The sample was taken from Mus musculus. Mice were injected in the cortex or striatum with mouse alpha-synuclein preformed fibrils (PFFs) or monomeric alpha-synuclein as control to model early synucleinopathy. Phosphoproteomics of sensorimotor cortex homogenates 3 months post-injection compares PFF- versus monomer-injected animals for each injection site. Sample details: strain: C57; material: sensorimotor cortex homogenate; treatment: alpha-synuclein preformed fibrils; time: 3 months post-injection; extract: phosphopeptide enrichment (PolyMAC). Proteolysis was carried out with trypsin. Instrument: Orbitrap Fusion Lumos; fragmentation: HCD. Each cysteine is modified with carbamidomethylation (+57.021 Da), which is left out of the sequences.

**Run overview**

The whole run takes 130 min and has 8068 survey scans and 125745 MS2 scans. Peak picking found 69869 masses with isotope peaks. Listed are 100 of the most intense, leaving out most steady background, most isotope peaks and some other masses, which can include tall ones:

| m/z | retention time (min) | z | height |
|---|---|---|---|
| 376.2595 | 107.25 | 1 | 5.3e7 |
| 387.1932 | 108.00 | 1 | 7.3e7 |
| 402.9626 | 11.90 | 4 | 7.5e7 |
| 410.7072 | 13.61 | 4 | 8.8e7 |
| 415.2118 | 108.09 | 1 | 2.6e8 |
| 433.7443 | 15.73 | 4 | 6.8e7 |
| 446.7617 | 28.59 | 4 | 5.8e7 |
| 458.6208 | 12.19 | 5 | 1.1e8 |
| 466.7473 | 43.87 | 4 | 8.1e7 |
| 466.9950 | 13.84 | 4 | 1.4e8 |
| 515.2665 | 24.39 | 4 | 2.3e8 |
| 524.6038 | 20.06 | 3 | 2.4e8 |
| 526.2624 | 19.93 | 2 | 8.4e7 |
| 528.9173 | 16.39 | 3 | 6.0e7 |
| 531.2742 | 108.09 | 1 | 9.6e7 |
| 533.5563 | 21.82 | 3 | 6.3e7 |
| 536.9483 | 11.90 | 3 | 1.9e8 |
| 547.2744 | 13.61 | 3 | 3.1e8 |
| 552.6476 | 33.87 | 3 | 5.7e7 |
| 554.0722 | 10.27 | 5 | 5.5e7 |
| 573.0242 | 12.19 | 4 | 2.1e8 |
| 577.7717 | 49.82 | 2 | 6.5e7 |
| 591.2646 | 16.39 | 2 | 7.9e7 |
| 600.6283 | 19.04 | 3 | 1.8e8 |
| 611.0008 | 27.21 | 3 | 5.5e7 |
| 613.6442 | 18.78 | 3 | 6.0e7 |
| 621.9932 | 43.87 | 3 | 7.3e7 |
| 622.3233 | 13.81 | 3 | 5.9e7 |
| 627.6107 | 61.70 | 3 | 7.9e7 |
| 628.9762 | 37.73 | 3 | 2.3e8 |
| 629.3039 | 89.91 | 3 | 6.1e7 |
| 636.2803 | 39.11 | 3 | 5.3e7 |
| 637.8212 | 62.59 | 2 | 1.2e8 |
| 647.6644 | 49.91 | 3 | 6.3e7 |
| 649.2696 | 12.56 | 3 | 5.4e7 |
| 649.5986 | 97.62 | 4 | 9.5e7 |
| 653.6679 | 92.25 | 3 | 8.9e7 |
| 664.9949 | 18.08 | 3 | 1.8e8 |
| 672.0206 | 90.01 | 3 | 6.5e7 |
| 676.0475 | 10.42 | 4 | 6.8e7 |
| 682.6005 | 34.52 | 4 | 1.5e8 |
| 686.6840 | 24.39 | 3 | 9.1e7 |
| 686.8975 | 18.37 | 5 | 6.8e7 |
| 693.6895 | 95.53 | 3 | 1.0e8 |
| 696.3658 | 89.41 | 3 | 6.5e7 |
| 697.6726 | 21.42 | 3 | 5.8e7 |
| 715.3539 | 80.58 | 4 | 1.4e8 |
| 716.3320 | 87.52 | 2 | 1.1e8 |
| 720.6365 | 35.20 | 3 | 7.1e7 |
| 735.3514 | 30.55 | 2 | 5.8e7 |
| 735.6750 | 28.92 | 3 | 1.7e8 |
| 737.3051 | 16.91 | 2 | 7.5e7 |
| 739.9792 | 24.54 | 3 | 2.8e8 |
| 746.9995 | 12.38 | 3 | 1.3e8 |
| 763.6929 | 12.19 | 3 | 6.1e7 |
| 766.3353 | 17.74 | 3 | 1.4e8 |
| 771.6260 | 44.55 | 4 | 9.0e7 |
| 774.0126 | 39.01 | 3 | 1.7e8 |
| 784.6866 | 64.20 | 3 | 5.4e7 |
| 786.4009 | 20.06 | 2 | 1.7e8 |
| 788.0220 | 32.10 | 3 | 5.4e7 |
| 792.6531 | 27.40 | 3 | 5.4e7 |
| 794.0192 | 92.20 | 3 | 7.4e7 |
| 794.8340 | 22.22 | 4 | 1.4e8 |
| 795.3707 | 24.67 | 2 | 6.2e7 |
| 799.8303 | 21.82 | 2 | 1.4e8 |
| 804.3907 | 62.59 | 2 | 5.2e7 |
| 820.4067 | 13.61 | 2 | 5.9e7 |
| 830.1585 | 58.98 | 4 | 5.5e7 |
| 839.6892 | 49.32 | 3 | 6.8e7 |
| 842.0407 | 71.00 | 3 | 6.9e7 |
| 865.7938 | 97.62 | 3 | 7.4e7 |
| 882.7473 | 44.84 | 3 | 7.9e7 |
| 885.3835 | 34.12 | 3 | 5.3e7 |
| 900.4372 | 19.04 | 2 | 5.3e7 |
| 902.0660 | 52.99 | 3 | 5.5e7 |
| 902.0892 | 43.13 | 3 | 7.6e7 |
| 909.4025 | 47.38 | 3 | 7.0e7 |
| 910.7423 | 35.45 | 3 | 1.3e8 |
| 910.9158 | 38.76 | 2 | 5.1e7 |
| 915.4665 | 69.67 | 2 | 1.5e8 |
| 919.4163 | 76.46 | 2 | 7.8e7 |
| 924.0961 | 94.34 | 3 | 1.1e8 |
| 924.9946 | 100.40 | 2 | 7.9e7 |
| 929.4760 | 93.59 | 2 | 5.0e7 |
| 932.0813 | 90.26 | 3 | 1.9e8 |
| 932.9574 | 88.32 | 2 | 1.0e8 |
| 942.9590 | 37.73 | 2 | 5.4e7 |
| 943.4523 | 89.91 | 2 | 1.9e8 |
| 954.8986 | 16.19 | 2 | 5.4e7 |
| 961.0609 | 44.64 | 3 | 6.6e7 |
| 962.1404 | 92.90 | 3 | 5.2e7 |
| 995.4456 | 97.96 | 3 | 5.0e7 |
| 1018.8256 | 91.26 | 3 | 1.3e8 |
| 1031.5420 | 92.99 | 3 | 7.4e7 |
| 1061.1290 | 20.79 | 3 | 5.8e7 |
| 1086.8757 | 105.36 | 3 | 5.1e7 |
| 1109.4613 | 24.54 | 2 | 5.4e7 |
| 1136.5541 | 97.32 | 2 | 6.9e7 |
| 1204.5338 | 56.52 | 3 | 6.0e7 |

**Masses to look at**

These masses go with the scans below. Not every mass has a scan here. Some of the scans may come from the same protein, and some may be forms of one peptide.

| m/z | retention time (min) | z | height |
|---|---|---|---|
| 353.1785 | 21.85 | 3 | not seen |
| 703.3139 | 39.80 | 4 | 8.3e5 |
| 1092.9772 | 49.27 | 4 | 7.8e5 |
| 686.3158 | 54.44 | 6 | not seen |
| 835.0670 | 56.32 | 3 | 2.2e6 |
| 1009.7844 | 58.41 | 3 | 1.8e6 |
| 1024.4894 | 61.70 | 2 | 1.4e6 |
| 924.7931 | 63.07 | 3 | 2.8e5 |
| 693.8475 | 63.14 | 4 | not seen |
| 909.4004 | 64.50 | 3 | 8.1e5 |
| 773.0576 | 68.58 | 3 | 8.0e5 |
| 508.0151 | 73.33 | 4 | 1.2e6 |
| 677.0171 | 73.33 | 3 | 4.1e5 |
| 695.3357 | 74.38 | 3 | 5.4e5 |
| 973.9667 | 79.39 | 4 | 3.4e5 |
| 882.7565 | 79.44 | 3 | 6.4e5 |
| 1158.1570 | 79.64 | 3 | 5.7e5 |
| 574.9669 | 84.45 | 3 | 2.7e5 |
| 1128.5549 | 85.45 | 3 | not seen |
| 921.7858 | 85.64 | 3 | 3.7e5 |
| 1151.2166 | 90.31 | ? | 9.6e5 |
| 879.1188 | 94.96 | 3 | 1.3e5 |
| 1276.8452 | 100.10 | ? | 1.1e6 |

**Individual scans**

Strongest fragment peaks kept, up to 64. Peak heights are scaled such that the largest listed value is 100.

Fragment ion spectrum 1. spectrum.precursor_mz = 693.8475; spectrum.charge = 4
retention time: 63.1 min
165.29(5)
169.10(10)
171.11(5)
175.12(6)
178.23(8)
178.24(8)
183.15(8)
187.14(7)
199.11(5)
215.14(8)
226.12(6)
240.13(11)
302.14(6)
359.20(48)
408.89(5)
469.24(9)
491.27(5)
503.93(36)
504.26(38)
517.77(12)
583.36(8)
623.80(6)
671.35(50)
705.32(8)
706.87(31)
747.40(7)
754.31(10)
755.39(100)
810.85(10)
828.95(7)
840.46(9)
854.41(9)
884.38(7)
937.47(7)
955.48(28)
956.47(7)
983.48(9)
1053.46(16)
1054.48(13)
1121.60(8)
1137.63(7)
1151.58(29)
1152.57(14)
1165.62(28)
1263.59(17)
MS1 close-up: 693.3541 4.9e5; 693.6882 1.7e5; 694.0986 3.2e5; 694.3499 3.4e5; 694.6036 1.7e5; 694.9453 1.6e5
Call: LRLEAS(ph)TSDPLPAGGGSVLPGSRDPSR
Assignment confidence: possible
Other candidates: LRLEASTS(ph)DPLPAGGGSVLPGSRDPSR - unlikely; LRLEAST(ph)SDPLPAGGGSVLPGSRDPSR - unlikely
Annotated peaks (best match): int(PA) at 169.10; y1 at 175.12; int(PAG) at 226.12; y3 at 359.20; y16^3+ at 503.93; y16^3+ isotope at 504.26; b5 at 583.36; b11-NH3^2+ at 623.80; y14^2+ at 671.35; y15^2+ at 706.87; y16^2+ at 755.39; b8-H3PO4 at 840.46; y8-NH3 at 854.41; b9-H3PO4 at 955.48; b9 at 1053.46; b11-H3PO4 at 1165.62; b11 at 1263.59

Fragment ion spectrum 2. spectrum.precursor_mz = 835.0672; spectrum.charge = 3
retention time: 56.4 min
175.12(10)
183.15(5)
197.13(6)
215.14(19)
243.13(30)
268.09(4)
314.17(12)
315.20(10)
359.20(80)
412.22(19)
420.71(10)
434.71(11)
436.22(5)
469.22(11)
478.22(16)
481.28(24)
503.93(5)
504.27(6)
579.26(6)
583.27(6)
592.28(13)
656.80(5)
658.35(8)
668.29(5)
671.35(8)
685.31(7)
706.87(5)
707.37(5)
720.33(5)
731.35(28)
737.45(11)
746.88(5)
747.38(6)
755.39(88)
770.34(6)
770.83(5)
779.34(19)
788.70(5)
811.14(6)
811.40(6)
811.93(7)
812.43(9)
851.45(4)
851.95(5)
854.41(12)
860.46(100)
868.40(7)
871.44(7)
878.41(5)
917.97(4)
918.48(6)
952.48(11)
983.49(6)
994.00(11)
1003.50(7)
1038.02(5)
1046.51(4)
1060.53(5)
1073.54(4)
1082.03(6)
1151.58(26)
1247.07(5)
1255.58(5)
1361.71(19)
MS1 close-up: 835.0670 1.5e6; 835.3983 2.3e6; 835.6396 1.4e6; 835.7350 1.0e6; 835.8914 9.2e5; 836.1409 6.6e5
Call: LEASTS(ph)DPLPAGGGSVLPGSRDPSR
Assignment confidence: probable
Other candidates: LEAS(ph)TSDPLPAGGGSVLPGSRDPSR - unlikely
Annotated peaks (best match): y1 at 175.12; a2 at 215.14; b2 at 243.13; b3 at 314.17; y3 at 359.20; y8^2+ at 436.22; y14^2+ at 671.35; y15^2+ at 706.87; y15^2+ isotope at 707.37; y16-NH3^2+ at 746.88; y16-NH3^2+ isotope at 747.38; y16^2+ at 755.39; y17^2+ at 811.93; y17^2+ isotope at 812.43; y18-H2O^2+ at 851.45; y18-NH3^2+ at 851.95; y8-NH3 at 854.41; y18^2+ at 860.46; y8 at 871.44; y19^2+ at 917.97; y19^2+ isotope at 918.48; y20-H3PO4^2+ at 952.48

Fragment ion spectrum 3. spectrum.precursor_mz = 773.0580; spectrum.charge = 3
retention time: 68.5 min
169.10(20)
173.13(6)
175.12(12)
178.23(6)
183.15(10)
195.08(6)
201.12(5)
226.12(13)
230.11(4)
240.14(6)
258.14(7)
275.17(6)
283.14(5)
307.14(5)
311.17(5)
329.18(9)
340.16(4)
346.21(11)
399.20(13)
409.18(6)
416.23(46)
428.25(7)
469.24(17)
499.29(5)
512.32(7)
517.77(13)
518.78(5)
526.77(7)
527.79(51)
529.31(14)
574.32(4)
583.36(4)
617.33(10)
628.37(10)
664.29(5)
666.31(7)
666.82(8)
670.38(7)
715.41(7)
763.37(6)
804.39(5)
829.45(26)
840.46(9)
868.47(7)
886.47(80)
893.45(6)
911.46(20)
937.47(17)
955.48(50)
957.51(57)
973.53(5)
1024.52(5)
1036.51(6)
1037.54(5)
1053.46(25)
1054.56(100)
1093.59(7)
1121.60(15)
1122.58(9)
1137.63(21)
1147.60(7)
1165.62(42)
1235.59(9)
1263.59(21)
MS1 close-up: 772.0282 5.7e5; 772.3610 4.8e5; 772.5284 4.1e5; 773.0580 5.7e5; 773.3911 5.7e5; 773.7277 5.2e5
Call: LRLEASTS(ph)DPLPAGGGSVLPGSR
Assignment confidence: possible
Other candidates: LRLEAST(ph)SDPLPAGGGSVLPGSR - possible; LRLEAS(ph)TSDPLPAGGGSVLPGSR - unlikely
Annotated peaks (best match): int(PA) at 169.10; y1 at 175.12; int(PAG) at 226.12; int(PAGG) at 283.14; int(PAGGG) at 340.16; y4-NH3 at 399.20; y4 at 416.23; b4 at 512.32; y12-H2O^2+ at 518.78; b10-H3PO4^2+ at 526.77; y12^2+ at 527.79; y5 at 529.31; b5 at 583.36; y6 at 628.37; b6 at 670.38; y7 at 715.41; y9 at 829.45; b8-H3PO4 at 840.46; y10-H2O at 868.47; y10 at 886.47; b9-H3PO4 at 955.48; y11 at 957.51; y12-NH3 at 1037.54; b9 at 1053.46; y12 at 1054.56; b11-H3PO4 at 1165.62; b11 at 1263.59

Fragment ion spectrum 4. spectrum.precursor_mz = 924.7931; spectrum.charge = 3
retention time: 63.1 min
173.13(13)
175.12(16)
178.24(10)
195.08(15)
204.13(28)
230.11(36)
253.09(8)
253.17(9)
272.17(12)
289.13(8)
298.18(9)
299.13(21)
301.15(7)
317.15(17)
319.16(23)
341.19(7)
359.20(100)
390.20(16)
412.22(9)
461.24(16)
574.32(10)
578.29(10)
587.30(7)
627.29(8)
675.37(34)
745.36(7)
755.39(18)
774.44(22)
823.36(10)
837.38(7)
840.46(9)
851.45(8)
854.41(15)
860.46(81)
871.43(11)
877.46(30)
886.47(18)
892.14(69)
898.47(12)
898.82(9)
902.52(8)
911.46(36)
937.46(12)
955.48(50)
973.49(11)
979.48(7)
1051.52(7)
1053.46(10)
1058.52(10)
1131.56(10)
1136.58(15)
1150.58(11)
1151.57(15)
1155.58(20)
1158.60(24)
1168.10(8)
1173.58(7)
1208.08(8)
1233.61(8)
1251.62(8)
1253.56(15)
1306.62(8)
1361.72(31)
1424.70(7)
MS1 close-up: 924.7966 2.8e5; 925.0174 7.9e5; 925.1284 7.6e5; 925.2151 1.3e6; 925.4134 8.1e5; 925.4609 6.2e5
Call: LRLEAS(ph)TSDPLPAGGGSVLPGSRDPSR
Assignment confidence: unlikely
Other candidates: LRLEASTS(ph)DPLPAGGGSVLPGSRDPSR - unlikely; LRLEAST(ph)SDPLPAGGGSVLPGSRDPSR - unlikely
Annotated peaks (best match): y1 at 175.12; b2-NH3 at 253.17; int(GGSV) at 301.15; y3-H2O at 341.19; y3 at 359.20; y16^2+ at 755.39; b8-H3PO4 at 840.46; y18-H2O^2+ at 851.45; y8-NH3 at 854.41; y18^2+ at 860.46; y8 at 871.43; parent-H3PO4^3+ at 892.14; b9-H3PO4 at 955.48; b9 at 1053.46; b24-H3PO4^2+ at 1158.60

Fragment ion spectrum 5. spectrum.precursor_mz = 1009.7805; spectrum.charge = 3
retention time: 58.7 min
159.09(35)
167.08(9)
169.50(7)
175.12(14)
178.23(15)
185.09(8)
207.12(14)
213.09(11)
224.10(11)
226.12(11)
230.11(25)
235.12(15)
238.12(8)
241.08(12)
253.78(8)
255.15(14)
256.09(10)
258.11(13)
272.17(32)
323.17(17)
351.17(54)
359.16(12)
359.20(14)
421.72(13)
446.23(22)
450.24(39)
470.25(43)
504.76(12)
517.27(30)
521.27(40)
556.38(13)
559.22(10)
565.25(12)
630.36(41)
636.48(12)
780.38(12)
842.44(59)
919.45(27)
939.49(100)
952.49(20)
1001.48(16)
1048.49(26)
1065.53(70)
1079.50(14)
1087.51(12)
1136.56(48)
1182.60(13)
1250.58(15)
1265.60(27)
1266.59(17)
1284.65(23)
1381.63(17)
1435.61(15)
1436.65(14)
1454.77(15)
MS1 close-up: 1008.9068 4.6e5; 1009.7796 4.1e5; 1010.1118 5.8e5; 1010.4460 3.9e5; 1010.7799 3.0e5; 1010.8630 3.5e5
Call: GSWPHPTGLDGGSGETQEAGS(ph)PPDLASSPR
Assignment confidence: confident
Annotated peaks: Imm-W at 159.09; int(SP-H2O) at 167.08; y1 at 175.12; int(SP) at 185.09; int(PH-CO) at 207.12; int(PD) at 213.09; int(TQ) at 230.11; int(PH) at 235.12; y2-NH3 at 255.15; int(QE) at 258.11; y2 at 272.17; int(ETQ) at 359.16; y3 at 359.20; y8^2+ at 421.72; y4 at 446.23; y9^2+ at 470.25; y10-H3PO4^2+ at 504.76; y5 at 517.27; b5 at 565.25; y6 at 630.36; y8 at 842.44; y9 at 939.49; b10 at 1048.49; y11-H3PO4 at 1065.53; b11-H2O at 1087.51; y12-H3PO4 at 1136.56; y13-H3PO4 at 1265.60; b15 at 1435.61; y29-H3PO4^2+ at 1436.65

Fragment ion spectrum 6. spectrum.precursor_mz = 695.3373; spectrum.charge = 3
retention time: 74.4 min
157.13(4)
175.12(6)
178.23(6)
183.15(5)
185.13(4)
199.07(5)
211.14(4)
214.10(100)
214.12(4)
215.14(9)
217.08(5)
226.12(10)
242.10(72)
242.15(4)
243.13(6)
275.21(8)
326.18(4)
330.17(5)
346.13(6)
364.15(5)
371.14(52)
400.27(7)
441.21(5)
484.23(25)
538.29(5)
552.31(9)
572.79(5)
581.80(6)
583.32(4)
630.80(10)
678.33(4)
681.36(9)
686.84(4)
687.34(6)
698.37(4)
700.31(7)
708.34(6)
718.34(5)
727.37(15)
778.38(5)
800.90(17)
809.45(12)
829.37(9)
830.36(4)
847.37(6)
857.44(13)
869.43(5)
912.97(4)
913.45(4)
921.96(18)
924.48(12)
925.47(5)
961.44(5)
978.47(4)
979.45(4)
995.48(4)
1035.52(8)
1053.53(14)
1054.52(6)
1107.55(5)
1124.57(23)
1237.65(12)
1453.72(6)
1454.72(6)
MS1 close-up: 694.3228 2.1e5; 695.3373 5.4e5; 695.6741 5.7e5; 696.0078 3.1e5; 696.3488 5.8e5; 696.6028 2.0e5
Call: unidentified

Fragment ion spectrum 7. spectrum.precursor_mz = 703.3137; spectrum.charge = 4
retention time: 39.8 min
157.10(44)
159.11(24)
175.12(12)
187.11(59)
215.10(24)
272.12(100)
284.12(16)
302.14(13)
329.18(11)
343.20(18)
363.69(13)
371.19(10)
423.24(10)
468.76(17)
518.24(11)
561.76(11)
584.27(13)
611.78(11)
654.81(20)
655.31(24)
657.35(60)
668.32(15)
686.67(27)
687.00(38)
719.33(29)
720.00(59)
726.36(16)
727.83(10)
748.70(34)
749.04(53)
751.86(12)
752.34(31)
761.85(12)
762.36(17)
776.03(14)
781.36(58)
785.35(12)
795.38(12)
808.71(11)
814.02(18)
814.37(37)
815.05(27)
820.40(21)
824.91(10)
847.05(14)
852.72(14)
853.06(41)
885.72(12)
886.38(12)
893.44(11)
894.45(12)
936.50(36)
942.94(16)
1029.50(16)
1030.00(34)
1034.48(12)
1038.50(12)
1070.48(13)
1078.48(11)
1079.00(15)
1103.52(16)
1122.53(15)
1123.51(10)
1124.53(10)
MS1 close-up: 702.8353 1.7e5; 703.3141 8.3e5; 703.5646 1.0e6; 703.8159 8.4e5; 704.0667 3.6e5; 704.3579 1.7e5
Call: GVDVSVGSQHEDRKDS(ph)PIS(ph)PHFTR
Assignment confidence: likely
Other candidates: GVDVS(ph)VGSQHEDRKDSPIS(ph)PHFTR - unlikely
Annotated peaks (best match): b2 at 157.10; y1 at 175.12; b3 at 272.12; int(DVS-H2O) at 284.12; int(DVS) at 302.14; y5^2+ at 329.18; a4 at 343.20; y6-H3PO4^2+ at 363.69; b4 at 371.19; y3 at 423.24; y8-H3PO4^2+ at 468.76; y5 at 657.35; y6-H3PO4 at 726.36; y12-H3PO4^2+ at 751.86; y20^3+ at 814.02; y21^3+ at 847.05; y8-H3PO4 at 936.50; y8 at 1034.48; b11-NH3 at 1078.48; y9-H3PO4 at 1103.52

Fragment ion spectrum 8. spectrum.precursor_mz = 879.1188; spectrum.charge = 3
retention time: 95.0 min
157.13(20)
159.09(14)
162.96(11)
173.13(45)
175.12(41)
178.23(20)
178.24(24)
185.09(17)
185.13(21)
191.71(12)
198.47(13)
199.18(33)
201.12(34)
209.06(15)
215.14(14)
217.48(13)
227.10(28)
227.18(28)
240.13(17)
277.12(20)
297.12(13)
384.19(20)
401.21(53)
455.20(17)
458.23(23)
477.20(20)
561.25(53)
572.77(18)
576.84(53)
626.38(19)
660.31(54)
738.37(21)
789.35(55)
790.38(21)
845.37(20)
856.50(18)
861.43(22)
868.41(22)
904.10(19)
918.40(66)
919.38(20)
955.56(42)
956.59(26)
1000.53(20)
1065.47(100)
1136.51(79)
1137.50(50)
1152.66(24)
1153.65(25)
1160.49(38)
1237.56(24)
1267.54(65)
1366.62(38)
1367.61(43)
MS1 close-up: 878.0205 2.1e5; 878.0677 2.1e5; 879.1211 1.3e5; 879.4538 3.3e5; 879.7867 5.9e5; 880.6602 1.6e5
Call: LLADKTTLVAGSVVMAFEEVCPER
Assignment confidence: confident
Annotated peaks: int(LA-CO) at 157.13; y1 at 175.12; int(LA) at 185.13; a2 at 199.18; int(TL) at 215.14; int(PE) at 227.10; b2 at 227.18; int(FE) at 277.12; y3-NH3 at 384.19; y3 at 401.21; int(AFEE) at 477.20; y4 at 561.25; b12-H2O^2+ at 576.84; b13-H2O^2+ at 626.38; y5 at 660.31; y6 at 789.35; b8 at 856.50; y7 at 918.40; b9 at 955.56; y8 at 1065.47; y9 at 1136.51; b12-H2O at 1152.66; b12-NH3 at 1153.65; y10 at 1267.54; y11 at 1366.62

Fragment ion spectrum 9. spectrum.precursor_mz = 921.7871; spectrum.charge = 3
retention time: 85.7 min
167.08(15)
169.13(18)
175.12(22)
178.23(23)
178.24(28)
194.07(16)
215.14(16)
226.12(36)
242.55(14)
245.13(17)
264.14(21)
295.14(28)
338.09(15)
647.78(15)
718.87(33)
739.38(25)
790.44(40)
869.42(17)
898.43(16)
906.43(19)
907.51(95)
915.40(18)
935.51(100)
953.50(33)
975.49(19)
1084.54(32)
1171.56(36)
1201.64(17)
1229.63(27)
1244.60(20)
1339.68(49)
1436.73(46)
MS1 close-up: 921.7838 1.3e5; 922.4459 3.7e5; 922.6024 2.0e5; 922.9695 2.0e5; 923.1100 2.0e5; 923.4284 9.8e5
Call: RWLPEGPVPQS(ph)PPASMYGSTGSLIR
Assignment confidence: probable
Annotated peaks: y1 at 175.12; int(PQ) at 226.12; y14^2+ at 718.87; b6 at 739.38; y8 at 790.44; a8 at 907.51; b8 at 935.51; y9 at 953.50; y10 at 1084.54; y11 at 1171.56; b11-H3PO4 at 1229.63; y13 at 1339.68; y14 at 1436.73

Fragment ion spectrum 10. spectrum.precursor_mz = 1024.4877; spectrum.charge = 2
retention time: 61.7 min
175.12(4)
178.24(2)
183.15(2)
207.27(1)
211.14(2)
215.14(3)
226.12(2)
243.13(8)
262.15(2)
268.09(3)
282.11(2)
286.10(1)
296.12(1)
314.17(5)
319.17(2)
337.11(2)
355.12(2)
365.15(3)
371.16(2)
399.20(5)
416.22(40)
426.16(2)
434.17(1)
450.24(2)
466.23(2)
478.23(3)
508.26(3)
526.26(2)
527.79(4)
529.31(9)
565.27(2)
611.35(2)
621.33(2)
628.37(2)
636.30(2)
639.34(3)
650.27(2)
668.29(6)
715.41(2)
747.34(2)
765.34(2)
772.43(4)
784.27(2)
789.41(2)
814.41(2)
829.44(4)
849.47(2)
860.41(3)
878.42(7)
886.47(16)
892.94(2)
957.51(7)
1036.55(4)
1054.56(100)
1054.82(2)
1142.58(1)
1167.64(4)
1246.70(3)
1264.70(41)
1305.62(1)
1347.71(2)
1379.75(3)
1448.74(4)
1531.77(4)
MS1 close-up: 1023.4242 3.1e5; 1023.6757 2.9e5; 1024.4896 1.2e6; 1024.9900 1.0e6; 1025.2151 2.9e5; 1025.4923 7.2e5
Compared with scan 2, the neutral mass is about 455.22 Da lighter. The peaks in common include that scan's b2, b3 and y1. Shifted by that mass, divided by the ion's charge: scan 2's y8 to 416.22 (y4 here), y16^2+ to 527.79 (y12^2+ here).
Call: LEASTS(ph)DPLPAGGGSVLPGSR
Assignment confidence: likely
Other candidates: LEAS(ph)TSDPLPAGGGSVLPGSR - unlikely; LEAST(ph)SDPLPAGGGSVLPGSR - unlikely
Annotated peaks (best match): y1 at 175.12; int(PL-CO) at 183.15; int(PL) at 211.14; a2 at 215.14; int(PAG) at 226.12; b2 at 243.13; y2 at 262.15; b3 at 314.17; y3 at 319.17; y4-NH3 at 399.20; y4 at 416.22; y12^2+ at 527.79; y5 at 529.31; y6-NH3 at 611.35; y6 at 628.37; y7 at 715.41; y16-NH3^2+ at 765.34; y8 at 772.43; b7 at 784.27; y9 at 829.44; y10 at 886.47; y11 at 957.51; y12-H2O at 1036.55; y12 at 1054.56; y13 at 1167.64; y14-H2O at 1246.70; y14 at 1264.70; y16-H3PO4 at 1448.74

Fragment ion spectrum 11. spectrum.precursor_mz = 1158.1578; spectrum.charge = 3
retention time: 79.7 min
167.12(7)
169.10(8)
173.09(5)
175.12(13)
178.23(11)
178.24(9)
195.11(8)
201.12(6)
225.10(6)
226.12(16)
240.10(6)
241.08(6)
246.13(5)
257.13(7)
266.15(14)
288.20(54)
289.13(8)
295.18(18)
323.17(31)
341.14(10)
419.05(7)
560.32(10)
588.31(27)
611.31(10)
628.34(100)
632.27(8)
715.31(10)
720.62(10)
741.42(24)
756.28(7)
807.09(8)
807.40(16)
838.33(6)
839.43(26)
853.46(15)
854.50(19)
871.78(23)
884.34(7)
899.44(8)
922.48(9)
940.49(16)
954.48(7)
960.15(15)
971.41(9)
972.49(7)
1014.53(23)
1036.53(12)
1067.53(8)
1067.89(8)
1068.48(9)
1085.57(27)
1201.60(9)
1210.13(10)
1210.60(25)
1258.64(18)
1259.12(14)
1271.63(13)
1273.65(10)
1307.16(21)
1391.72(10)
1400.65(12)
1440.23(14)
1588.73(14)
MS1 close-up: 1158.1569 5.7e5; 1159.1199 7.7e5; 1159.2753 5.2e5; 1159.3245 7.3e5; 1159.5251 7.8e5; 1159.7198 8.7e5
Call: CKS(ph)DELQQQQGEEDGAGMEDAACLLPGADLR isolated at M+1
Assignment confidence: probable
Annotated peaks: y1 at 175.12; int(PGA) at 226.12; y5^2+ at 266.15; y2 at 288.20; b2 at 289.13; int(PGAD) at 341.14; y6-NH3 at 611.31; y6 at 628.34; b6-H3PO4 at 715.31; y7 at 741.42; y8 at 854.50; b8-H3PO4 at 971.41; y9 at 1014.53; y10 at 1085.57; y12 at 1271.63; y15 at 1588.73

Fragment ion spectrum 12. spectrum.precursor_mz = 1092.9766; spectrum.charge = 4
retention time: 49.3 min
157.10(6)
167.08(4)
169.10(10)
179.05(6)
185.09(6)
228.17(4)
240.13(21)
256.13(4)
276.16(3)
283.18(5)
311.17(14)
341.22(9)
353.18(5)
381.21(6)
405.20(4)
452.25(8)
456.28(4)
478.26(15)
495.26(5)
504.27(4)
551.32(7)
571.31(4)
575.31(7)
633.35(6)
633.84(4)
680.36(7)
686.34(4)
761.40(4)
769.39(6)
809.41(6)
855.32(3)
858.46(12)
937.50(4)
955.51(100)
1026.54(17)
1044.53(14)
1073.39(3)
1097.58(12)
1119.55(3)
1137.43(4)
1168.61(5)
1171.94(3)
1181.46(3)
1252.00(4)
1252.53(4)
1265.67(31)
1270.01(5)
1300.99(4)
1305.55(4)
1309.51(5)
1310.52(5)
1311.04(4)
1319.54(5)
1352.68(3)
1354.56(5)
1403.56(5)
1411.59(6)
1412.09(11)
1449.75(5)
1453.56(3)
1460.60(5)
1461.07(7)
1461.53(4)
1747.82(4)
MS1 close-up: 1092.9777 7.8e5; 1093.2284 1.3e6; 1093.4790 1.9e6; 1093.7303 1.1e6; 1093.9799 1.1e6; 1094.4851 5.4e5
Call: VKLDDDSEEDEES(ph)RECQESTSSVANPSPAAAPPSVAVEEK
Assignment confidence: unlikely
Other candidates: VKLDDDS(ph)EEDEESRECQESTSSVANPSPAAAPPSVAVEEK - unlikely; VKLDDDSEEDEESRECQESTSS(ph)VANPSPAAAPPSVAVEEK - unlikely; VKLDDDSEEDEESRECQES(ph)TSSVANPSPAAAPPSVAVEEK - unlikely
Annotated peaks (best match): int(PS-CO) at 157.10; int(PS-H2O) at 167.08; int(PA) at 169.10; int(PS) at 185.09; b2 at 228.17; int(PAA) at 240.13; int(SPA) at 256.13; y2 at 276.16; int(PAAA) at 311.17; int(PSPA) at 353.18; y7^2+ at 381.21; y3 at 405.20; int(PPSVA) at 452.25; b4 at 456.28; y9^2+ at 478.26; int(PSPAAA) at 495.26; y4 at 504.27; int(PPSVAV) at 551.32; b5 at 571.31; y5 at 575.31; y13^2+ at 633.35; b6 at 686.34; y7 at 761.40; y17-NH3^2+ at 809.41; b14-H2O^2+ at 855.32; y8 at 858.46; y9-H2O at 937.50; y9 at 955.51; y10 at 1026.54; y11 at 1097.58; b18^2+ at 1137.43; y12 at 1168.61; b19-H2O^2+ at 1171.94; y13 at 1265.67; b22-H2O^2+ at 1309.51; y14 at 1352.68; b24-H3PO4^2+ at 1354.56; b24^2+ at 1403.56; b25-H3PO4^2+ at 1411.59; b25-H3PO4^2+ isotope at 1412.09; y15 at 1449.75

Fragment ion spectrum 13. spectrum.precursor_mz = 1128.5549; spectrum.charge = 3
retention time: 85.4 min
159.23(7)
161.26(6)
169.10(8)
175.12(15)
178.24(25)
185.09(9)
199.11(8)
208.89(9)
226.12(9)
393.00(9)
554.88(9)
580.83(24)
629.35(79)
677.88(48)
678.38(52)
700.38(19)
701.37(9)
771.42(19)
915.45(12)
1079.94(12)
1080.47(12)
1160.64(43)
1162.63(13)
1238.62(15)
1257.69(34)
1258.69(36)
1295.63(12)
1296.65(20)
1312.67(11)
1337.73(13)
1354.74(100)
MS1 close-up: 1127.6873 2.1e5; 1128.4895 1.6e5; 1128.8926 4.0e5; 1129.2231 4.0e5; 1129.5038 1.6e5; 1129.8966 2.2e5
Call: APPSPHIAPSPWGPSS(ph)PTGQPPPGAQSSVVIFR
Assignment confidence: possible
Other candidates: APPSPHIAPSPWGPS(ph)SPTGQPPPGAQSSVVIFR - unlikely; APPSPHIAPSPWGPSSPT(ph)GQPPPGAQSSVVIFR - unlikely; APPSPHIAPS(ph)PWGPSSPTGQPPPGAQSSVVIFR - unlikely
Annotated peaks (best match): b2 at 169.10; y1 at 175.12; int(PS) at 185.09; int(PT) at 199.11; int(QP) at 226.12; y11^2+ at 580.83; y12^2+ at 629.35; y13^2+ at 677.88; y13^2+ isotope at 678.38; b7 at 700.38; b8 at 771.42; y11 at 1160.64; b12 at 1238.62; y12 at 1257.69; y12 isotope at 1258.69; b13 at 1295.63; y13-NH3 at 1337.73; y13 at 1354.74

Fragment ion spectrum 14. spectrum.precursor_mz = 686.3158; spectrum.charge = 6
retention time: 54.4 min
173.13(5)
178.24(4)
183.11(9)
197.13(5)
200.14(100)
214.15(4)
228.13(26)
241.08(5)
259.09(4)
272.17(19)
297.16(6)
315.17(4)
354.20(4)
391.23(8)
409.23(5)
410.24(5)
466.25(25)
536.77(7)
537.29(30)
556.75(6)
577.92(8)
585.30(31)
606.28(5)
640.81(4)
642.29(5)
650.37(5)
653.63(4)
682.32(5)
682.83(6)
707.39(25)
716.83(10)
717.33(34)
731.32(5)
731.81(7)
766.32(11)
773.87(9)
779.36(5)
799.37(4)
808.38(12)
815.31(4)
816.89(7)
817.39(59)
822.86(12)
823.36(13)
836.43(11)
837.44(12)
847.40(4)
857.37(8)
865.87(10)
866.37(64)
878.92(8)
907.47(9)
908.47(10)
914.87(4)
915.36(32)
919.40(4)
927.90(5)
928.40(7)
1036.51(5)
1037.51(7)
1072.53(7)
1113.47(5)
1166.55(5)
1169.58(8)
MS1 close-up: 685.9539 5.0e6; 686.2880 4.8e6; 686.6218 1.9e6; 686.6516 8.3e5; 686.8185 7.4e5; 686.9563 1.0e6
Call: QIAQS(ph)KEDDDVIVNKPHVSDEEEEEPPFYHHPFK
Assignment confidence: possible
Annotated peaks: a2 at 214.15; y3 at 391.23; y8^2+ at 536.77; b10-H3PO4^2+ at 556.75; y9^2+ at 585.30; b11-H3PO4^2+ at 606.28; y10-H2O^2+ at 640.81; y8 at 1072.53; y9 at 1169.58

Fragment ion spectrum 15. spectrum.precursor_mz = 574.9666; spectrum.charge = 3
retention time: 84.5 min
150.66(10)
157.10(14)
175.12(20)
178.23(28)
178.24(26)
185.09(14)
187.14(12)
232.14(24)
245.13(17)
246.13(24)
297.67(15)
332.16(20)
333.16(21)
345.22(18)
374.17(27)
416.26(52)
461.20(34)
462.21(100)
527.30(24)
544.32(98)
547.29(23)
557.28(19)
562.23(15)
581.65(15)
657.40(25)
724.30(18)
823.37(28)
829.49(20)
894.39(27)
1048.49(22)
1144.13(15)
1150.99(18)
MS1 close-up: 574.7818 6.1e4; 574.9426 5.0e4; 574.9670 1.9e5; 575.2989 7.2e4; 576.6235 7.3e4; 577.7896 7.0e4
Call: SMDKDFVAATIQAIGR
Assignment confidence: confident
Annotated peaks: y1 at 175.12; y2 at 232.14; y3 at 345.22; y4 at 416.26; b4 at 462.21; y5-NH3 at 527.30; y5 at 544.32; y6 at 657.40; b6 at 724.30; b7 at 823.37; y8 at 829.49

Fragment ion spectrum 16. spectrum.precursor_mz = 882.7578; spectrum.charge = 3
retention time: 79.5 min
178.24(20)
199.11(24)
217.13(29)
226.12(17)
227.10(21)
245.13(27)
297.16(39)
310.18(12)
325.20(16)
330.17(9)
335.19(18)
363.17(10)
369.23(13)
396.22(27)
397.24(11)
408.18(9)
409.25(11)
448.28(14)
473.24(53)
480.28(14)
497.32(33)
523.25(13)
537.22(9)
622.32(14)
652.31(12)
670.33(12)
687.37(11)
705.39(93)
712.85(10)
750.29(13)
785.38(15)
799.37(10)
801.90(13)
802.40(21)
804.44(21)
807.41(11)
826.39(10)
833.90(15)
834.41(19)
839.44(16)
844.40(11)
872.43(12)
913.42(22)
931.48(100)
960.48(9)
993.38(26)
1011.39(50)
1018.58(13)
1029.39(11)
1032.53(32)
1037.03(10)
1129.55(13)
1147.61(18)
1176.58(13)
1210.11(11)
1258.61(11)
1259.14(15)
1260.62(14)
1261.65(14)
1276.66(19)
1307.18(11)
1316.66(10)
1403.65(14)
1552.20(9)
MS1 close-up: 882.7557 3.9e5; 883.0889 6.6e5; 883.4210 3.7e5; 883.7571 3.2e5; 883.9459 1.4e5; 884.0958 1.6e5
Call: RVS(ph)GGSGSSSSPFLDLTPEPGAAVYK
Assignment confidence: likely
Other candidates: RVSGGS(ph)GSSSSPFLDLTPEPGAAVYK - unlikely; RVSGGSGS(ph)SSSPFLDLTPEPGAAVYK - unlikely
Annotated peaks (best match): int(PGA) at 226.12; int(PGAA) at 297.16; y2 at 310.18; b3-H3PO4 at 325.20; int(PGAAV) at 396.22; y3 at 409.25; int(PFLD) at 473.24; y4 at 480.28; int(PEPGAA) at 523.25; b5 at 537.22; y12-NH3^2+ at 622.32; b8-H3PO4 at 670.33; y13^2+ at 687.37; y7 at 705.39; b8-H2O at 750.29; b10-H3PO4 at 844.40; y9 at 931.48; b11-H2O at 1011.39; b11 at 1029.39; y10 at 1032.53; b15-H3PO4 at 1403.65
Likely interfering peptide: VGEGFEETLGEAVISTK [z=2] - y3 at 335.19; y4 at 448.28; y8 at 804.44; y10 at 1018.58; y11 at 1147.61; y12 at 1276.66

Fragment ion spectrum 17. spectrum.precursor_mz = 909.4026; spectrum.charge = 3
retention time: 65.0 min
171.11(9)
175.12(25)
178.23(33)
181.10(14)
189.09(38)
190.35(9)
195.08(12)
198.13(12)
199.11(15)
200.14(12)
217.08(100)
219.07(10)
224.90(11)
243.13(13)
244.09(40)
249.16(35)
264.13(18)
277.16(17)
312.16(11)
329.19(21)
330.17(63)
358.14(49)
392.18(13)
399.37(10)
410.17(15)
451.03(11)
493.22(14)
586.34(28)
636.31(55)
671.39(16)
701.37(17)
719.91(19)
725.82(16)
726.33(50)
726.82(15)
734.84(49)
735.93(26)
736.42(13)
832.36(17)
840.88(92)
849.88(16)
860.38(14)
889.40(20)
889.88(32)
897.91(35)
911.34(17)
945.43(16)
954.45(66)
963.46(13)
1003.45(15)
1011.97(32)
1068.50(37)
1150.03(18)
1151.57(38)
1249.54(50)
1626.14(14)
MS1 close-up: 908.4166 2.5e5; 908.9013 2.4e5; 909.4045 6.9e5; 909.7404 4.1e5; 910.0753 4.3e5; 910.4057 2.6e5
Call: SELYLDLNPDQS(ph)PTEQDDRTPGR
Assignment confidence: confident
Annotated peaks: int(PT-CO) at 171.11; y1 at 175.12; int(PT-H2O) at 181.10; a2 at 189.09; int(PT) at 199.11; b2 at 217.08; int(EL) at 243.13; int(DQ) at 244.09; int(LY-CO) at 249.16; int(LY) at 277.16; b3-H2O at 312.16; y3 at 329.19; b3 at 330.17; int(YLD) at 392.18; b4 at 493.22; y5 at 586.34; y11^2+ at 636.31; y6 at 701.37; y13-H3PO4^2+ at 734.84; y15-H3PO4^2+ at 840.88; y15^2+ at 889.88; y16-H3PO4^2+ at 897.91; y17-H3PO4^2+ at 954.45; y17^2+ at 1003.45; y18-H3PO4^2+ at 1011.97; y19-H3PO4^2+ at 1068.50; y20-H3PO4^2+ at 1150.03

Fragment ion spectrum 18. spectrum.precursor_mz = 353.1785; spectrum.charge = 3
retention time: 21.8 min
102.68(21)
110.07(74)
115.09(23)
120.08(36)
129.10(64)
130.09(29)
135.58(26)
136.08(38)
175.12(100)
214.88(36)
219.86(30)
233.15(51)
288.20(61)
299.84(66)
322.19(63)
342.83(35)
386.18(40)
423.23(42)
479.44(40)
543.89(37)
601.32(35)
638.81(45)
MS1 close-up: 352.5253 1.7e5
Call: no confident match

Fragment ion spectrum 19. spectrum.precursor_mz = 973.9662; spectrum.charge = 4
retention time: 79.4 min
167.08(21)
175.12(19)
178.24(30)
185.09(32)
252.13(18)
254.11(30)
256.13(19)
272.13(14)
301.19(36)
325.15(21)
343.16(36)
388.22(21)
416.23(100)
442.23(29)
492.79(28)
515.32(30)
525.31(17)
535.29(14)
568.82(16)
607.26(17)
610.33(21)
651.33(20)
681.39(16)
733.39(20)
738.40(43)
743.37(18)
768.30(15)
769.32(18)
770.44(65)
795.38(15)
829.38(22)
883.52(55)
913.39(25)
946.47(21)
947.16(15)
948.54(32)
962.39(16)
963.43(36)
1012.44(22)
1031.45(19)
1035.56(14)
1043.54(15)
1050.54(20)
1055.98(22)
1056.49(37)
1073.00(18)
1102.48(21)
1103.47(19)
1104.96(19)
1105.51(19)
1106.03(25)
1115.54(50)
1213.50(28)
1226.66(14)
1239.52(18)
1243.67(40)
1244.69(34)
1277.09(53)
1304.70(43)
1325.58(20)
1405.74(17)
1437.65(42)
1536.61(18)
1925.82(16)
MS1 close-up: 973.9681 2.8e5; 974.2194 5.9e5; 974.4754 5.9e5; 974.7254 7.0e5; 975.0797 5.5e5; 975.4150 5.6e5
Call: KSSVLPSALTTSAPSSAVSVVSSVDPTHASDTGGES(ph)PGSR
Assignment confidence: likely
Other candidates: KSSVLPSALTTSAPSSAVSVVSSVDPTHASDT(ph)GGESPGSR - unlikely
Annotated peaks (best match): y1 at 175.12; int(PSS-H2O) at 254.11; int(PSA) at 256.13; int(PSS) at 272.13; int(SAPS) at 343.16; y4 at 416.23; int(PSSAV) at 442.23; b10^2+ at 492.79; b5 at 515.32; b7-H2O at 681.39; y15^2+ at 768.30; b8 at 770.44; y9-H3PO4 at 829.38; b9 at 883.52; y19-H3PO4^2+ at 913.39; y19^2+ at 962.39; y11-H3PO4 at 1031.45; y22-H3PO4^2+ at 1055.98; y22-H3PO4^2+ isotope at 1056.49; y12-H3PO4 at 1102.48; y22^2+ at 1104.96; y23-H3PO4^2+ at 1105.51; b13-NH3 at 1226.66; y13-H3PO4 at 1239.52; b13 at 1243.67; y27^2+ at 1325.58; y15-H3PO4 at 1437.65

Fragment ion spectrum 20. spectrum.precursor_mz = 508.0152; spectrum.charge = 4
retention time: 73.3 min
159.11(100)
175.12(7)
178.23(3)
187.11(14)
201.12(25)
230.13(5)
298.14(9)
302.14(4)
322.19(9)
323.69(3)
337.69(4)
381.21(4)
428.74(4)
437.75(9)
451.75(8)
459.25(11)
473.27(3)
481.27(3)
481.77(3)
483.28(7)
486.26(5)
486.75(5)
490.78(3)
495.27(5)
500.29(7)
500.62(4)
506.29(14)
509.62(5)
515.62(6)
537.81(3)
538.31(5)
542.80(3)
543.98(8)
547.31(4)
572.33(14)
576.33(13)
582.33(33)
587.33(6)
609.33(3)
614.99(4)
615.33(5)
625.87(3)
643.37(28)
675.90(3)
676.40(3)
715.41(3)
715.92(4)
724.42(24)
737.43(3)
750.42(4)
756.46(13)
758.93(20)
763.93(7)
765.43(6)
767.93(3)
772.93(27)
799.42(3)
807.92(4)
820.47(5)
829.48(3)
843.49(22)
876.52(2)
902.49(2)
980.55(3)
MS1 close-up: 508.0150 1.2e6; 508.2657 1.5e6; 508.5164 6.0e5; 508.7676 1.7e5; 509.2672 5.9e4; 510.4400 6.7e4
Call: SVDIS(ph)PTRLHSLALHFR
Assignment confidence: confident
Annotated peaks: a2 at 159.11; y1 at 175.12; b2 at 187.11; int(SL) at 201.12; y3^2+ at 230.13; b3 at 302.14; y2 at 322.19; y3 at 459.25; y8-H2O^2+ at 481.77; y12^3+ at 483.28; y8^2+ at 490.78; y9-H2O^2+ at 538.31; y9^2+ at 547.31; y4 at 572.33; y15^3+ at 614.99; y5 at 643.37; y11^2+ at 675.90; y11^2+ isotope at 676.40; y12-H2O^2+ at 715.41; y12-NH3^2+ at 715.92; y12^2+ at 724.42; y6 at 756.46; y13-H3PO4^2+ at 758.93; y13-NH3^2+ at 799.42; y13^2+ at 807.92; y7 at 843.49; y8 at 980.55

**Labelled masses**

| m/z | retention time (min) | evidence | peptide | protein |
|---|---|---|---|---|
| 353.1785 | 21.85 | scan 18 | unassigned | - |
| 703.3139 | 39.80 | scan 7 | GVDVSVGSQHEDRKDS(ph)PIS(ph)PHFTR (site uncertain) | Lrba |
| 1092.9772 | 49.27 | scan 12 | VKLDDDSEEDEES(ph)RECQESTSSVANPSPAAAPPSVAVEEK (only a guess) | Sfswap, if the peptide is right |
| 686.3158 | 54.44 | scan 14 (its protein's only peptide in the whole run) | QIAQS(ph)KEDDDVIVNKPHVSDEEEEEPPFYHHPFK (uncertain) | Son, if the peptide is right (rests on one peptide) |
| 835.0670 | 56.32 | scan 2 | LEASTS(ph)DPLPAGGGSVLPGSRDPSR (site uncertain) | Psd |
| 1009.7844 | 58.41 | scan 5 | GSWPHPTGLDGGSGETQEAGS(ph)PPDLASSPR | Tmem200c |
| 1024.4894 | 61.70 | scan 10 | LEASTS(ph)DPLPAGGGSVLPGSR (site uncertain) | Psd |
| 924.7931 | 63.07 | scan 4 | LRLEAS(ph)TSDPLPAGGGSVLPGSRDPSR (only a guess) | Psd, if the peptide is right |
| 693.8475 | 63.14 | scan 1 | LRLEAS(ph)TSDPLPAGGGSVLPGSRDPSR (site uncertain) | Psd |
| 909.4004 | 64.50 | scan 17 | SELYLDLNPDQS(ph)PTEQDDRTPGR | Fmn1 |
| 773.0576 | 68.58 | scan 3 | LRLEASTS(ph)DPLPAGGGSVLPGSR (site uncertain) | Psd |
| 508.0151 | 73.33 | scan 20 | SVDIS(ph)PTRLHSLALHFR | Frmd4a |
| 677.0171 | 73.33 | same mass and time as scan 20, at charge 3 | SVDIS(ph)PTRLHSLALHFR | Frmd4a |
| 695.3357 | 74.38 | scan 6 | unassigned | - |
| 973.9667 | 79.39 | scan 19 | KSSVLPSALTTSAPSSAVSVVSSVDPTHASDTGGES(ph)PGSR (site uncertain) | Lrba |
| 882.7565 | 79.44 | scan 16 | RVS(ph)GGSGSSSSPFLDLTPEPGAAVYK (site uncertain) | Psd |
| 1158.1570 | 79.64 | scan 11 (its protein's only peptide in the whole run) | CKS(ph)DELQQQQGEEDGAGMEDAACLLPGADLR isolated at M+1 | Tmcc2 (rests on one peptide) |
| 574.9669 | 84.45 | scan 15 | SMDKDFVAATIQAIGR | Ap3b2 |
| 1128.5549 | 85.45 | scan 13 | APPSPHIAPSPWGPSS(ph)PTGQPPPGAQSSVVIFR (site uncertain) | Psd |
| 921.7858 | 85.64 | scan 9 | RWLPEGPVPQS(ph)PPASMYGSTGSLIR | Psd |
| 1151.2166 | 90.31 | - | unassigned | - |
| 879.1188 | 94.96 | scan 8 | LLADKTTLVAGSVVMAFEEVCPER | Ap3b2 |
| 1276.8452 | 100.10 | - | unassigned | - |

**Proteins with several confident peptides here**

- Scans 1, 2, 3, 9, 10, 13 and 16: 7 peptides of PH and SEC7 domain-containing protein 1 (Psd, Q5DTT2). These scans cover residues 24-48, 72-104, 149-175 and 734-759 of its 1024 residues. Scan 4 may belong here too.
- Scans 7 and 19: 2 peptides of Lipopolysaccharide-responsive and beige-like anchor protein (Lrba, Q9ESE1). These scans cover residues 964-987 and 1735-1774 of its 2856 residues.
- Scans 8 and 15: 2 peptides of AP-3 complex subunit beta-2 (Ap3b2, Q9JME5). These scans cover residues 190-213 and 420-435 of its 1082 residues.